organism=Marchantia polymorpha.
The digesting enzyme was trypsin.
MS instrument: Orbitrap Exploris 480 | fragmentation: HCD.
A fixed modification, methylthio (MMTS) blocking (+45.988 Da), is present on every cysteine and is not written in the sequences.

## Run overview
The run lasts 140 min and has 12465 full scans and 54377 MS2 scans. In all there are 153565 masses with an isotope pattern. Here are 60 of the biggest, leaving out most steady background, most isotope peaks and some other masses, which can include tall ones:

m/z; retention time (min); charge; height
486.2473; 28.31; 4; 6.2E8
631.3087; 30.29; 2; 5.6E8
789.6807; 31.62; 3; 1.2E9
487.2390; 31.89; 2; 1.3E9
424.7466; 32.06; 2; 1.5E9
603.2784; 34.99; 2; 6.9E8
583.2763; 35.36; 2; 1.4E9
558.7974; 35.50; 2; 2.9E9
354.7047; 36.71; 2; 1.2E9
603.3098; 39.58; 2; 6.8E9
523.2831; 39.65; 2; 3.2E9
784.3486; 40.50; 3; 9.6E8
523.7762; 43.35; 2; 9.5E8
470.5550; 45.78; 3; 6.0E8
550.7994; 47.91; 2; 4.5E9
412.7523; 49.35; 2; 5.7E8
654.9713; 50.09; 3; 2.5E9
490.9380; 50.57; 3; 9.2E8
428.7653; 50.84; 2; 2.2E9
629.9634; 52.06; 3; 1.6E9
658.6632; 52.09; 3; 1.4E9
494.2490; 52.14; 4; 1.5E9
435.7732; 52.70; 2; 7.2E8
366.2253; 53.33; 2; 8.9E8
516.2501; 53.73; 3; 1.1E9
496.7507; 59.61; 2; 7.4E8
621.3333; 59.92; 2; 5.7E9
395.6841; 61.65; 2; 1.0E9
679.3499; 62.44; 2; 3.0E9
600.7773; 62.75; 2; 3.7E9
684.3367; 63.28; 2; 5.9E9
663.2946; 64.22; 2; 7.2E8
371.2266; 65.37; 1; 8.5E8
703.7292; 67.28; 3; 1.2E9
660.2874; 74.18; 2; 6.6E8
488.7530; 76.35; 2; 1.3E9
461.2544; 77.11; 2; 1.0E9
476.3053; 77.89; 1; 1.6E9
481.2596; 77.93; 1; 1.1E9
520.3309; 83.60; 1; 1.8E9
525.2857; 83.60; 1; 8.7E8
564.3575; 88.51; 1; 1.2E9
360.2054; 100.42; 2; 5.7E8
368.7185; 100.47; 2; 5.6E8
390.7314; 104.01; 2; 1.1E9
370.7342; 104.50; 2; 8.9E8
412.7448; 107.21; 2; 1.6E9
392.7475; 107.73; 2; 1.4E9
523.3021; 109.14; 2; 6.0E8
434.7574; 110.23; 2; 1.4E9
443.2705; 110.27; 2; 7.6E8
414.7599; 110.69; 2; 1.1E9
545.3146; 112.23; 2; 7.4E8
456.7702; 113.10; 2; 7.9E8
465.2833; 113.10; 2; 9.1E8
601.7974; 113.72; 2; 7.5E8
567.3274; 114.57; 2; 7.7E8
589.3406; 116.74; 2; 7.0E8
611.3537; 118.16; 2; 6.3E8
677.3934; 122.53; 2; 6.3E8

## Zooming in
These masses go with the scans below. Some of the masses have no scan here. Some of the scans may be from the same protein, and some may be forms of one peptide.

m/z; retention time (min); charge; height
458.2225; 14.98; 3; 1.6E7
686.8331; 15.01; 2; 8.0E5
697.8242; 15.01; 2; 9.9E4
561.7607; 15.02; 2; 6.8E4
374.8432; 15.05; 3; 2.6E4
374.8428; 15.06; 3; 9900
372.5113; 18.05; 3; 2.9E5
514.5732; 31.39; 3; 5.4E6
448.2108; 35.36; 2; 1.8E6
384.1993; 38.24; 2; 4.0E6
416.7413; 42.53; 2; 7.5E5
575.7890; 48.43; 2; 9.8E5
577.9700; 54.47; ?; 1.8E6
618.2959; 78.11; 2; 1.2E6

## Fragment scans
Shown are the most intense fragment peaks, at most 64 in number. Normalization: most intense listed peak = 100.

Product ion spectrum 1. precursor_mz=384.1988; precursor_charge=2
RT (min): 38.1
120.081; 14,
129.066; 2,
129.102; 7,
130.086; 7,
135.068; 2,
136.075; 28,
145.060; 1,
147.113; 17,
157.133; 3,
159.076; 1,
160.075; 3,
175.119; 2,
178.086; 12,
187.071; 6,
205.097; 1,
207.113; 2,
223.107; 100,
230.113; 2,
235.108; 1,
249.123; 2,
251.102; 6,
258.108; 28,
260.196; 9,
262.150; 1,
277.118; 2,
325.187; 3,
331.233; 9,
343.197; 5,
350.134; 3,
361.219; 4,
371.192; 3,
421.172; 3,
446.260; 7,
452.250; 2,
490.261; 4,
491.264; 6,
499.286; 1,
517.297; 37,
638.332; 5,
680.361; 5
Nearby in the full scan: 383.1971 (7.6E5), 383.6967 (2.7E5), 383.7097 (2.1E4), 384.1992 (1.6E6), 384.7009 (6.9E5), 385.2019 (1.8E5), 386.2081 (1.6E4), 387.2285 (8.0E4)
Ranked matches:
  SYADAIK: very strong
Source protein: ribulose-phosphate 3-epimerase (AXG93_763s1190, A0A176WRD6)
Peak identities: [(129.102, "y1-H2O"), (130.086, "y1-NH3"), (136.075, "immonium Y"), (147.113, "y1"), (159.076, "int. AD-CO"), (187.071, "int. AD"), (207.113, "int. YA-CO"), (223.107, "a2"), (235.108, "int. YA"), (251.102, "b2"), (258.108, "int. ADA"), (260.196, "y2"), (331.233, "y3"), (350.134, "int. YAD"), (371.192, "int. ADAI"), (421.172, "int. YADA"), (446.260, "y4"), (499.286, "y5-H2O"), (517.297, "y5"), (680.361, "y6")]

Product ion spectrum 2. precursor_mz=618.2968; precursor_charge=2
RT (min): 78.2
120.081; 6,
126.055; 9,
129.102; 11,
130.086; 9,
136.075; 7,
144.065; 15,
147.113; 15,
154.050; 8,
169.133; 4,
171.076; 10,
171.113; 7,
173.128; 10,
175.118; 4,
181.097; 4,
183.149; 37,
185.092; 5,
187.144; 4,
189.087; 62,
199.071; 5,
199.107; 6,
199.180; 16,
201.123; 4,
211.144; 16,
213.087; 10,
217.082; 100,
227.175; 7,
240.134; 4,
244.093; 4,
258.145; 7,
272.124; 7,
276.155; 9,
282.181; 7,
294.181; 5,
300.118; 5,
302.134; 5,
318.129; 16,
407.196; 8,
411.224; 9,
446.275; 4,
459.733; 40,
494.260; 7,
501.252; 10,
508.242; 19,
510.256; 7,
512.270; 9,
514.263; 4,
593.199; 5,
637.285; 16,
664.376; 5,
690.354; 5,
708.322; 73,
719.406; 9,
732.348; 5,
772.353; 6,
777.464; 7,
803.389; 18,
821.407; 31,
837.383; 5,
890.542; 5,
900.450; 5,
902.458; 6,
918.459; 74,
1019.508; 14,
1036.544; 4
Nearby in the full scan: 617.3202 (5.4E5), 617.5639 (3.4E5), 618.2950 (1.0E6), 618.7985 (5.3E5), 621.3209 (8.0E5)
Ranked matches:
  SETPIAETMEK: strong
Source protein: Uncharacterized protein (AXG93_786s1030, A0A176WKC5)
Peak identities: [(129.102, "y1-H2O"), (130.086, "y1-NH3"), (147.113, "y1"), (171.113, "int. TP-CO"), (181.097, "int. TP-H2O"), (183.149, "int. PI-CO"), (189.087, "a2"), (199.071, "b2-H2O"), (199.107, "int. TP"), (211.144, "int. PI"), (217.082, "b2"), (258.145, "y2-H2O"), (276.155, "y2"), (282.181, "int. PIA"), (300.118, "b3-H2O"), (302.134, "int. AET"), (318.129, "b3"), (407.196, "y3"), (411.224, "int. PIAE"), (459.733, "y8++"), (501.252, "y9-H2O++"), (508.242, "y4"), (510.256, "y9++"), (512.270, "int. PIAET"), (637.285, "y5"), (708.322, "y6"), (803.389, "y7-H2O"), (821.407, "y7"), (900.450, "y8-H2O"), (918.459, "y8"), (1019.508, "y9")]

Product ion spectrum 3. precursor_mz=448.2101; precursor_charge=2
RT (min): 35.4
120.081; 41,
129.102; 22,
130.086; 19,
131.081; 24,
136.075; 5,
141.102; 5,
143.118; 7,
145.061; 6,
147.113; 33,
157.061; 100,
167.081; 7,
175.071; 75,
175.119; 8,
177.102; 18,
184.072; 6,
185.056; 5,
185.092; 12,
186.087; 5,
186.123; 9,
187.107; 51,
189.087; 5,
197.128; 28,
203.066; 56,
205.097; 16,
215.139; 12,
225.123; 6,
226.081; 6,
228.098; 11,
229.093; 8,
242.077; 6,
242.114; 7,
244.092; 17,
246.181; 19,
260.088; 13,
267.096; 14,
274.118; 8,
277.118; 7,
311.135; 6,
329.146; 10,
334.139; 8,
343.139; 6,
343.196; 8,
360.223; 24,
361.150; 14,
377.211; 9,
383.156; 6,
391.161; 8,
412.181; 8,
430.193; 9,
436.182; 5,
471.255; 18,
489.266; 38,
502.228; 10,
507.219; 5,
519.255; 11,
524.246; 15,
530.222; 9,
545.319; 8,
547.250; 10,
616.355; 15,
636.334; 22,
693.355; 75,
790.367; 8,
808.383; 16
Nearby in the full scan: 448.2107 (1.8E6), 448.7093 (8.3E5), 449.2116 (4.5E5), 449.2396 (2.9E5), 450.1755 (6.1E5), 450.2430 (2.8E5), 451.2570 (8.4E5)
Ranked matches:
  SDGFENVK: very strong
Source protein: Uncharacterized protein (AXG93_4324s1310, A0A176VZX2)
Peak identities: [(120.081, "immonium F"), (129.102, "y1-H2O"), (130.086, "y1-NH3"), (147.113, "y1"), (175.071, "a2"), (177.102, "int. GF-CO"), (185.056, "b2-H2O"), (203.066, "b2"), (205.097, "int. GF"), (226.081, "int. EN-H2O"), (242.077, "b3-H2O"), (244.092, "int. EN"), (246.181, "y2"), (260.088, "b3"), (277.118, "int. FE"), (334.139, "int. GFE"), (343.196, "y3-NH3"), (360.223, "y3"), (391.161, "int. FEN"), (471.255, "y4-H2O"), (489.266, "y4"), (636.334, "y5"), (693.355, "y6"), (790.367, "y7-H2O"), (808.383, "y7")]

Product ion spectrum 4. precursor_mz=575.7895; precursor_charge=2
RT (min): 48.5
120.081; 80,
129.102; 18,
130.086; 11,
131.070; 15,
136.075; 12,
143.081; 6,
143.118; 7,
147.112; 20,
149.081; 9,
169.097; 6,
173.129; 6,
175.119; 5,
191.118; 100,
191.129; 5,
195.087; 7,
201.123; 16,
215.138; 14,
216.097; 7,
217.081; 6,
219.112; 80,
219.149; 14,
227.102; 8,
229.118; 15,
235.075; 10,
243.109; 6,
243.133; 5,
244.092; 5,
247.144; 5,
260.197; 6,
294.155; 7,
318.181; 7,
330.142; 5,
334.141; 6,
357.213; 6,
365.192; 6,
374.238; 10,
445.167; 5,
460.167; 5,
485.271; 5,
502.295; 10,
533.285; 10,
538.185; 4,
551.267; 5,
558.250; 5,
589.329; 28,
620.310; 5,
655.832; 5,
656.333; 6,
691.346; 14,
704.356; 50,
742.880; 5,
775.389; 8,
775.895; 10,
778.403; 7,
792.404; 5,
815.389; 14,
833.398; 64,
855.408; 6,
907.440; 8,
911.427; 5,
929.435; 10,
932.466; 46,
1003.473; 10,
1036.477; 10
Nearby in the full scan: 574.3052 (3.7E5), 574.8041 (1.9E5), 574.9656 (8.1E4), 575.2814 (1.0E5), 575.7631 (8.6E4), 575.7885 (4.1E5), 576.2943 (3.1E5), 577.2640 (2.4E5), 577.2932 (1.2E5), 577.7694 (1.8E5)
Ranked matches:
  AFVEDSGANIK: very strong
Source protein: K Homology domain-containing protein (AXG93_2369s1030, A0A176W7F3)
Peak identities: [(120.081, "immonium F"), (129.102, "y1-H2O"), (130.086, "y1-NH3"), (147.112, "y1"), (191.118, "a2"), (201.123, "int. VE-CO"), (216.097, "int. SGA"), (219.112, "b2"), (219.149, "int. FV-CO"), (229.118, "int. VE"), (243.109, "int. GAN"), (247.144, "int. FV"), (260.197, "y2"), (318.181, "b3"), (330.142, "int. SGAN"), (357.213, "y3-NH3"), (374.238, "y3"), (485.271, "y5-NH3"), (502.295, "y5"), (589.329, "y6"), (704.356, "y7"), (815.389, "y8-H2O"), (833.398, "y8"), (932.466, "y9")]

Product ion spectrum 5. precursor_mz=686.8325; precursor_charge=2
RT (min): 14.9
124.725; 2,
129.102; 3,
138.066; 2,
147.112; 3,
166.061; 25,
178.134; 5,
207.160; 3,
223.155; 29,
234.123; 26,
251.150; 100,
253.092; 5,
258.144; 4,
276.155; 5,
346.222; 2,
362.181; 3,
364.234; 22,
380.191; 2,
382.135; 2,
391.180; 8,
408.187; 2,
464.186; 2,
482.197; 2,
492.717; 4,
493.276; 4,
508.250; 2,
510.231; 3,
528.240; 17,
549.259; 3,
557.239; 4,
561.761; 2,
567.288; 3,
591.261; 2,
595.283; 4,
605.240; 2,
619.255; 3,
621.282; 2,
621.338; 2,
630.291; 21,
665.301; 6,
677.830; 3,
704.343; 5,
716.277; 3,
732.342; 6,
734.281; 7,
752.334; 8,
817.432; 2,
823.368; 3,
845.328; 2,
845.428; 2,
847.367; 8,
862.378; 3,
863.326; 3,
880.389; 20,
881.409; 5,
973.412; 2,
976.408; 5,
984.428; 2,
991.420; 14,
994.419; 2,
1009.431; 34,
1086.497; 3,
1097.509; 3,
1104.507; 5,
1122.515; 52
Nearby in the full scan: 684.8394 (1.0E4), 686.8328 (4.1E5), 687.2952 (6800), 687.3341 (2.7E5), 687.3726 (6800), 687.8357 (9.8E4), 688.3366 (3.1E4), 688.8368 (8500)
Ranked matches:
  LHIEGASHHDEK: very strong
Source protein: Uncharacterized protein (AXG93_786s1030, A0A176WKC5)
Peak identities: [(129.102, "y1-H2O"), (147.112, "y1"), (223.155, "a2"), (251.150, "b2"), (253.092, "int. HD"), (258.144, "y2-H2O"), (276.155, "y2"), (346.222, "b3-H2O"), (362.181, "int. HIE-H2O"), (364.234, "b3"), (380.191, "int. HIE"), (382.135, "int. HDE"), (391.180, "y3"), (493.276, "b4"), (510.231, "y4-H2O"), (528.240, "y4"), (549.259, "b10++"), (561.761, "y10++"), (621.282, "y11-H2O++"), (621.338, "b6"), (630.291, "y11++"), (665.301, "y5"), (677.830, "prec-H2O++"), (752.334, "y6"), (817.432, "a8"), (823.368, "y7"), (845.428, "b8"), (862.378, "y8-H2O"), (880.389, "y8"), (991.420, "y9-H2O"), (1009.431, "y9"), (1097.509, "b10"), (1104.507, "y10-H2O"), (1122.515, "y10")]

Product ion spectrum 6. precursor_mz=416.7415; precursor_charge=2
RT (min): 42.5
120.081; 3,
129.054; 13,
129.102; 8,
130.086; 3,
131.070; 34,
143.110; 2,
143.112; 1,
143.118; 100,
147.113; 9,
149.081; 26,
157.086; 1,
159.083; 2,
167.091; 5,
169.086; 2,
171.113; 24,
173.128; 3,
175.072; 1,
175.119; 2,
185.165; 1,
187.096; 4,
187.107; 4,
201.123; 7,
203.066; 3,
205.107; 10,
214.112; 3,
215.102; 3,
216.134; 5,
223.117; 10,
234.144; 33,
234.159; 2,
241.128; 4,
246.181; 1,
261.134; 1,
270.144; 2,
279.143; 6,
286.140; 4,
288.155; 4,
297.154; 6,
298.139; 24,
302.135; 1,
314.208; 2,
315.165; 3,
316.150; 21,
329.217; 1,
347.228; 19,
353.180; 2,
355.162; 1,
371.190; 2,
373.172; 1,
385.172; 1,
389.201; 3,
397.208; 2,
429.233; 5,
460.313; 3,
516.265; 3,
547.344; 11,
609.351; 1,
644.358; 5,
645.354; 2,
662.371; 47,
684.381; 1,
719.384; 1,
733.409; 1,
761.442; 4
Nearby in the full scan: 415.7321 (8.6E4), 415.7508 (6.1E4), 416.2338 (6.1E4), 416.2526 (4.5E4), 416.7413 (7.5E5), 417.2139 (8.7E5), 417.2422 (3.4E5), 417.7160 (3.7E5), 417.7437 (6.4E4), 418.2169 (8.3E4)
Ranked matches:
  AVDSIISK: very strong
Source protein: K Homology domain-containing protein (AXG93_2369s1030, A0A176W7F3)
Peak identities: [(129.102, "y1-H2O"), (130.086, "y1-NH3"), (143.118, "a2"), (147.113, "y1"), (171.113, "b2"), (173.128, "int. SI-CO"), (175.072, "int. DS-CO"), (187.107, "int. VD-CO"), (201.123, "int. SI"), (203.066, "int. DS"), (215.102, "int. VD"), (216.134, "y2-H2O"), (234.144, "y2"), (286.140, "b3"), (298.139, "int. DSI-H2O"), (302.135, "int. VDS"), (314.208, "int. SII"), (316.150, "int. DSI"), (329.217, "y3-H2O"), (347.228, "y3"), (355.162, "b4-H2O"), (373.172, "b4"), (429.233, "int. DSII"), (460.313, "y4"), (547.344, "y5"), (644.358, "y6-H2O"), (662.371, "y6"), (761.442, "y7")]

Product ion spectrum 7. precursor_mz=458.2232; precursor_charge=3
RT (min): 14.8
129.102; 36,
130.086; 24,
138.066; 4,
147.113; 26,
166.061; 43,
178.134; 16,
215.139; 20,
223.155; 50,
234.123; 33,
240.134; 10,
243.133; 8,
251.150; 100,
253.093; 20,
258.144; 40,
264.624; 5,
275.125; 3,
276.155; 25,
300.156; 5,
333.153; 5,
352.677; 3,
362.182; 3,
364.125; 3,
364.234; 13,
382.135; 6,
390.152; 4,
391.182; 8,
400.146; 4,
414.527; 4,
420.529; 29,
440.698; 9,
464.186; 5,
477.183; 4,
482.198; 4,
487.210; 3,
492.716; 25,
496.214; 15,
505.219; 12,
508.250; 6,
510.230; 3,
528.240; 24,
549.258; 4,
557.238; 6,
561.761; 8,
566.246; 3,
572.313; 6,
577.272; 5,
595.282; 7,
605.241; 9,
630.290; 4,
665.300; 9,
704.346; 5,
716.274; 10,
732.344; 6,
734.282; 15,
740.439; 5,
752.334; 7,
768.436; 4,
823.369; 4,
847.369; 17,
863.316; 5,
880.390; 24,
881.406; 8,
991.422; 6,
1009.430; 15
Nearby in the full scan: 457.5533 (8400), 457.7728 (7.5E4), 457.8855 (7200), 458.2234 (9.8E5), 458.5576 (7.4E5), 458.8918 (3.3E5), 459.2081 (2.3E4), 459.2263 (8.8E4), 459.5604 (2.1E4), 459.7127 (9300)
Same neutral mass as scan 5, at another charge and at about the same time. The peaks in common include that scan's y4, y5, y6, y7, y8, y9, y10++ and y11++.
Ranked matches:
  LHIEGASHHDEK: very strong
Source protein: Uncharacterized protein (AXG93_786s1030, A0A176WKC5)
Peak identities: [(129.102, "y1-H2O"), (130.086, "y1-NH3"), (147.113, "y1"), (215.139, "int. IE-CO"), (223.155, "a2"), (243.133, "int. IE"), (251.150, "b2"), (253.093, "int. HD"), (258.144, "y2-H2O"), (264.624, "y4++"), (275.125, "int. HH"), (276.155, "y2"), (300.156, "int. IEG"), (333.153, "y5++"), (364.125, "int. HDE-H2O"), (364.234, "b3"), (382.135, "int. HDE"), (390.152, "int. HHD"), (391.182, "y3"), (420.529, "y11+++"), (440.698, "y8++"), (477.183, "int. SHHD"), (496.214, "y9-H2O++"), (505.219, "y9++"), (510.230, "y4-H2O"), (528.240, "y4"), (549.258, "b10++"), (561.761, "y10++"), (630.290, "y11++"), (665.300, "y5"), (752.334, "y6"), (823.369, "y7"), (880.390, "y8"), (991.422, "y9-H2O"), (1009.430, "y9")]

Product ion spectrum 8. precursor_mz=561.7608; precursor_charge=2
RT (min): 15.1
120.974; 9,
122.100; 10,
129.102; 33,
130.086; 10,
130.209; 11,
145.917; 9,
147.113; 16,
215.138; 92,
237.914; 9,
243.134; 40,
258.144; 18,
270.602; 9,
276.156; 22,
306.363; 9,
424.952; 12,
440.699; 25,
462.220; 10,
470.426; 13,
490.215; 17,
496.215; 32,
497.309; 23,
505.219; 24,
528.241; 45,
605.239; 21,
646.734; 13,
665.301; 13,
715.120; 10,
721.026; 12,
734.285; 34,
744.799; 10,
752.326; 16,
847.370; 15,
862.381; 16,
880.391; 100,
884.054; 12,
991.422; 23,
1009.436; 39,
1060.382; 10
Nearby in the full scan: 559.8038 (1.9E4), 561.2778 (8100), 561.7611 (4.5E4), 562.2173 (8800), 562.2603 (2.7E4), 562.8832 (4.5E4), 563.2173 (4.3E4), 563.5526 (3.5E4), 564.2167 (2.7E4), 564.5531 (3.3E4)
Compared with scan 7, this peptide measures about 250.14 Da lighter. The peaks in common include scan 7's y2, y4, y5, y6, y8, y8++, y9 and y9++.
Ranked matches:
  IEGASHHDEK: very strong
Source protein: Uncharacterized protein (AXG93_786s1030, A0A176WKC5)
Peak identities: [(129.102, "y1-H2O"), (130.086, "y1-NH3"), (147.113, "y1"), (215.138, "a2"), (243.134, "b2"), (258.144, "y2-H2O"), (276.156, "y2"), (440.699, "y8++"), (496.215, "y9-H2O++"), (505.219, "y9++"), (528.241, "y4"), (665.301, "y5"), (752.326, "y6"), (847.370, "b8"), (862.381, "y8-H2O"), (880.391, "y8"), (991.422, "y9-H2O"), (1009.436, "y9")]

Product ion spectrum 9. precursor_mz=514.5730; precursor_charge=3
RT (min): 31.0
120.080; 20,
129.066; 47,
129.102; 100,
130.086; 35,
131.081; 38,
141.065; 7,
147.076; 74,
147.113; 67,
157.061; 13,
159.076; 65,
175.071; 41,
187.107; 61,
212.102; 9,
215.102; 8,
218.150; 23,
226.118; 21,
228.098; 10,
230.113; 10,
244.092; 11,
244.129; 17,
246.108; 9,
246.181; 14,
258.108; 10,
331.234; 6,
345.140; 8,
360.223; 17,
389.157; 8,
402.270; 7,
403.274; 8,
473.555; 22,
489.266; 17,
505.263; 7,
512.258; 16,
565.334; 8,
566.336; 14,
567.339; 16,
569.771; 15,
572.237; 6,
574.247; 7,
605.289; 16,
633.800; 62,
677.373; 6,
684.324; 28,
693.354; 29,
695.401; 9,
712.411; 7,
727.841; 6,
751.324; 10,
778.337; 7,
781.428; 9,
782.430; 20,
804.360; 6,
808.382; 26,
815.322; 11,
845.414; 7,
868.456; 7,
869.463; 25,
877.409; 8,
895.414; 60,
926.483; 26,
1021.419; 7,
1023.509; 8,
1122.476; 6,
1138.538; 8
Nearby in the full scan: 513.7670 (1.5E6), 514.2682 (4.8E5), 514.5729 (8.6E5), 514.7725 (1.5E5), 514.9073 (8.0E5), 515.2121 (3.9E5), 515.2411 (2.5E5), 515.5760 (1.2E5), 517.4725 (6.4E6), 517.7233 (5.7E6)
Against scan 3, the neutral mass is about 646.29 Da heavier. The peaks in common include that scan's y1, y2, y3, y4, y6 and y7.
Ranked matches:
  SSTGADKSDGFENVK: very strong
Source protein: Uncharacterized protein (AXG93_4324s1310, A0A176VZX2)
Peak identities: [(120.080, "immonium F"), (129.066, "int. GA"), (129.102, "y1-H2O"), (130.086, "y1-NH3"), (147.076, "a2"), (147.113, "y1"), (157.061, "b2-H2O"), (175.071, "b2"), (212.102, "int. TGA-H2O"), (230.113, "int. TGA"), (244.092, "int. EN"), (244.129, "int. DK"), (246.181, "y2"), (258.108, "b3-H2O"), (345.140, "int. TGAD"), (360.223, "y3"), (489.266, "y4"), (512.258, "y9++"), (569.771, "y10++"), (605.289, "y11++"), (633.800, "y12++"), (684.324, "y13++"), (693.354, "y6"), (727.841, "y14++"), (808.382, "y7"), (877.409, "y8-H2O"), (895.414, "y8"), (1023.509, "y9"), (1138.538, "y10")]
Probably mixed in: TGSSQYAIAK (2+), giving b2 159.076, y2 218.150, b3 246.108, y3 331.234, y4 402.270, y5 565.334

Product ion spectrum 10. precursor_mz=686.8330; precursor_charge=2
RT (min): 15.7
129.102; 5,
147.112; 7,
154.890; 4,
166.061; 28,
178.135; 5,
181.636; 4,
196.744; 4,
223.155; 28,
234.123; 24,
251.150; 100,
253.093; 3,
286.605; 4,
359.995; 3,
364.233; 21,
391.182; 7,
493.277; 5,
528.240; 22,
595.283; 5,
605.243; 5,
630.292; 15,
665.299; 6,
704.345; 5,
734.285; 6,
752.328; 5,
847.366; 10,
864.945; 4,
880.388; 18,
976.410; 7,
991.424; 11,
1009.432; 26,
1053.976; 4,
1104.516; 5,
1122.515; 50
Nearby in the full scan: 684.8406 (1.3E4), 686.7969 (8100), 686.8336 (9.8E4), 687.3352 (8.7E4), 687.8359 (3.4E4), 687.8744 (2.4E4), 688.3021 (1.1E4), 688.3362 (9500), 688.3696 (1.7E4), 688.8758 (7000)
The same precursor as scan 5. The peaks in common include scan 5's y3, y4, y5, y6, y8, y9, y10 and y11++.
Ranked matches:
  LHIEGASHHDEK: very strong
Source protein: Uncharacterized protein (AXG93_786s1030, A0A176WKC5)
Peak identities: [(129.102, "y1-H2O"), (147.112, "y1"), (223.155, "a2"), (251.150, "b2"), (253.093, "int. HD"), (364.233, "b3"), (391.182, "y3"), (493.277, "b4"), (528.240, "y4"), (630.292, "y11++"), (665.299, "y5"), (752.328, "y6"), (880.388, "y8"), (991.424, "y9-H2O"), (1009.432, "y9"), (1122.515, "y10")]

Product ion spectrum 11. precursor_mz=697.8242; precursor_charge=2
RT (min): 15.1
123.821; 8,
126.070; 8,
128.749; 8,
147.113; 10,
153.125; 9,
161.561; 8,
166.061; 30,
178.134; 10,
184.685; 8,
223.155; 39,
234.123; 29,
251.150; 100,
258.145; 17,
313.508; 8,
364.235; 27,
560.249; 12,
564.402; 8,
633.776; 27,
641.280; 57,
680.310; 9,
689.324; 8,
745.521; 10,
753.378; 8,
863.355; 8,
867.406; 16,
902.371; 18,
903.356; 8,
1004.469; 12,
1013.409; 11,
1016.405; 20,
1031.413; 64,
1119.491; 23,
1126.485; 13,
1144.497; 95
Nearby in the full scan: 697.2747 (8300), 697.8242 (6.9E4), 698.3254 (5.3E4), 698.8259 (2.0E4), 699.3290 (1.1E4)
Compared with scan 10, the neutral mass is about 21.98 Da heavier. Shared peaks include scan 10's b2, b3 and y1. Shifted by that mass, divided by the ion's charge: that scan's y9 to 1031.413, y10 to 1144.497, y11++ to 641.280.
Ranked matches:
  LHIEGASHHDEK with a sodium ion in place of a proton (+21.982 Da); the site is not settled: strong
Source protein: Uncharacterized protein (AXG93_786s1030, A0A176WKC5)
Peak identities: [(147.113, "y1"), (223.155, "a2"), (251.150, "b2"), (258.145, "y2-H2O"), (364.235, "b3"), (560.249, "b10++"), (641.280, "y11++"), (863.355, "y8-NH3"), (867.406, "b8"), (1004.469, "b9"), (1013.409, "y9-H2O"), (1031.413, "y9"), (1119.491, "b10"), (1126.485, "y10-H2O"), (1144.497, "y10")]

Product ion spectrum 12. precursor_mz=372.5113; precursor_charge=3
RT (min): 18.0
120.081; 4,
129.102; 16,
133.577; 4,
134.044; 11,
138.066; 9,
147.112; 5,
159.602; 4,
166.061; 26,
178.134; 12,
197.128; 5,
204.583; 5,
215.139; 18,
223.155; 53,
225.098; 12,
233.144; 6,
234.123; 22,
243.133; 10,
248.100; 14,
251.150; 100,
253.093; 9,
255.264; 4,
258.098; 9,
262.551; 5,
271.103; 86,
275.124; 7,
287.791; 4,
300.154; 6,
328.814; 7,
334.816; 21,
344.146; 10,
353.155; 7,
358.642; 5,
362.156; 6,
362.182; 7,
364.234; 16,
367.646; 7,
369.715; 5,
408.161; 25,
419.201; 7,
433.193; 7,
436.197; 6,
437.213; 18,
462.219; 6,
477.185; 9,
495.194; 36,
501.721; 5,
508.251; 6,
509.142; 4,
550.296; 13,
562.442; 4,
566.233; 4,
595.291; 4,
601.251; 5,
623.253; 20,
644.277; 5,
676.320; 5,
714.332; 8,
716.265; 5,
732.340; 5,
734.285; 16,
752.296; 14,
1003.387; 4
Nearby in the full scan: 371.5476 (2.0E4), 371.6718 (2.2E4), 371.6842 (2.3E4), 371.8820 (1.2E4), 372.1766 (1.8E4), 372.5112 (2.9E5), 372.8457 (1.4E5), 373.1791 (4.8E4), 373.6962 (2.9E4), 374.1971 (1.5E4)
Compared with scan 7, the neutral mass is about 257.14 Da lighter. The peaks in common include that scan's b2 and b3. Shifted by that mass, divided by the ion's charge: that scan's y3 to 134.044 (y1 here), y4 to 271.103 (y2 here), y5 to 408.161 (y3 here), y5++ to 204.583 (y3++ here), y6 to 495.194 (y4 here).
Ranked matches:
  LHIEGASHHD: very strong
Source protein: Uncharacterized protein (AXG93_786s1030, A0A176WKC5)
Peak identities: [(134.044, "y1"), (204.583, "y3++"), (215.139, "int. IE-CO"), (223.155, "a2"), (225.098, "int. SH"), (243.133, "int. IE"), (248.100, "y4++"), (251.150, "b2"), (253.093, "y2-H2O"), (271.103, "y2"), (275.124, "int. HH"), (300.154, "int. IEG"), (334.816, "y9+++"), (344.146, "int. SHH-H2O"), (353.155, "int. GASH"), (362.156, "int. SHH"), (364.234, "b3"), (367.646, "y7-H2O++"), (408.161, "y3"), (433.193, "y8++"), (437.213, "int. HIEG"), (477.185, "y4-H2O"), (495.194, "y4"), (501.721, "y9++"), (550.296, "b5"), (566.233, "y5"), (623.253, "y6"), (734.285, "y7-H2O"), (752.296, "y7")]

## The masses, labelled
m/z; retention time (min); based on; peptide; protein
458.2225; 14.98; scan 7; LHIEGASHHDEK; Uncharacterized protein (A0A176WKC5)
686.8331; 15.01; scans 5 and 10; LHIEGASHHDEK; Uncharacterized protein (A0A176WKC5)
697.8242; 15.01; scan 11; LHIEGASHHDEK, carrying a sodium ion in place of a proton (+21.982 Da) at an undetermined site; Uncharacterized protein (A0A176WKC5)
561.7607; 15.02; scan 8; IEGASHHDEK; Uncharacterized protein (A0A176WKC5)
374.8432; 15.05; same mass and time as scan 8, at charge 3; IEGASHHDEK; Uncharacterized protein (A0A176WKC5)
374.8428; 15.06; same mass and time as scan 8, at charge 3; IEGASHHDEK; Uncharacterized protein (A0A176WKC5)
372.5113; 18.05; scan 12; LHIEGASHHD; Uncharacterized protein (A0A176WKC5)
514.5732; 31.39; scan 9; SSTGADKSDGFENVK; Uncharacterized protein (A0A176VZX2)
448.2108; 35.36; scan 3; SDGFENVK; Uncharacterized protein (A0A176VZX2)
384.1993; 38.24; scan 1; SYADAIK; ribulose-phosphate 3-epimerase (A0A176WRD6)
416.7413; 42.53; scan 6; AVDSIISK; K Homology domain-containing protein (A0A176W7F3)
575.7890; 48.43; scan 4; AFVEDSGANIK; K Homology domain-containing protein (A0A176W7F3)
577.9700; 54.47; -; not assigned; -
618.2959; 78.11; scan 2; SETPIAETMEK; Uncharacterized protein (A0A176WKC5)

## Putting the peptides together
- Scans 2, 5, 7, 8, 10, 11 and 12: 4 peptides of Uncharacterized protein (AXG93_786s1030, A0A176WKC5). These scans cover residues 25-47 of its 148 residues.
- Scans 3 and 9: 2 peptides of Uncharacterized protein (AXG93_4324s1310, A0A176VZX2). These scans cover residues 47-61 of its 591 residues.
- Scans 4 and 6: 2 peptides of K Homology domain-containing protein (AXG93_2369s1030, A0A176W7F3). These scans cover residues 142-152 and 180-187 of its 373 residues.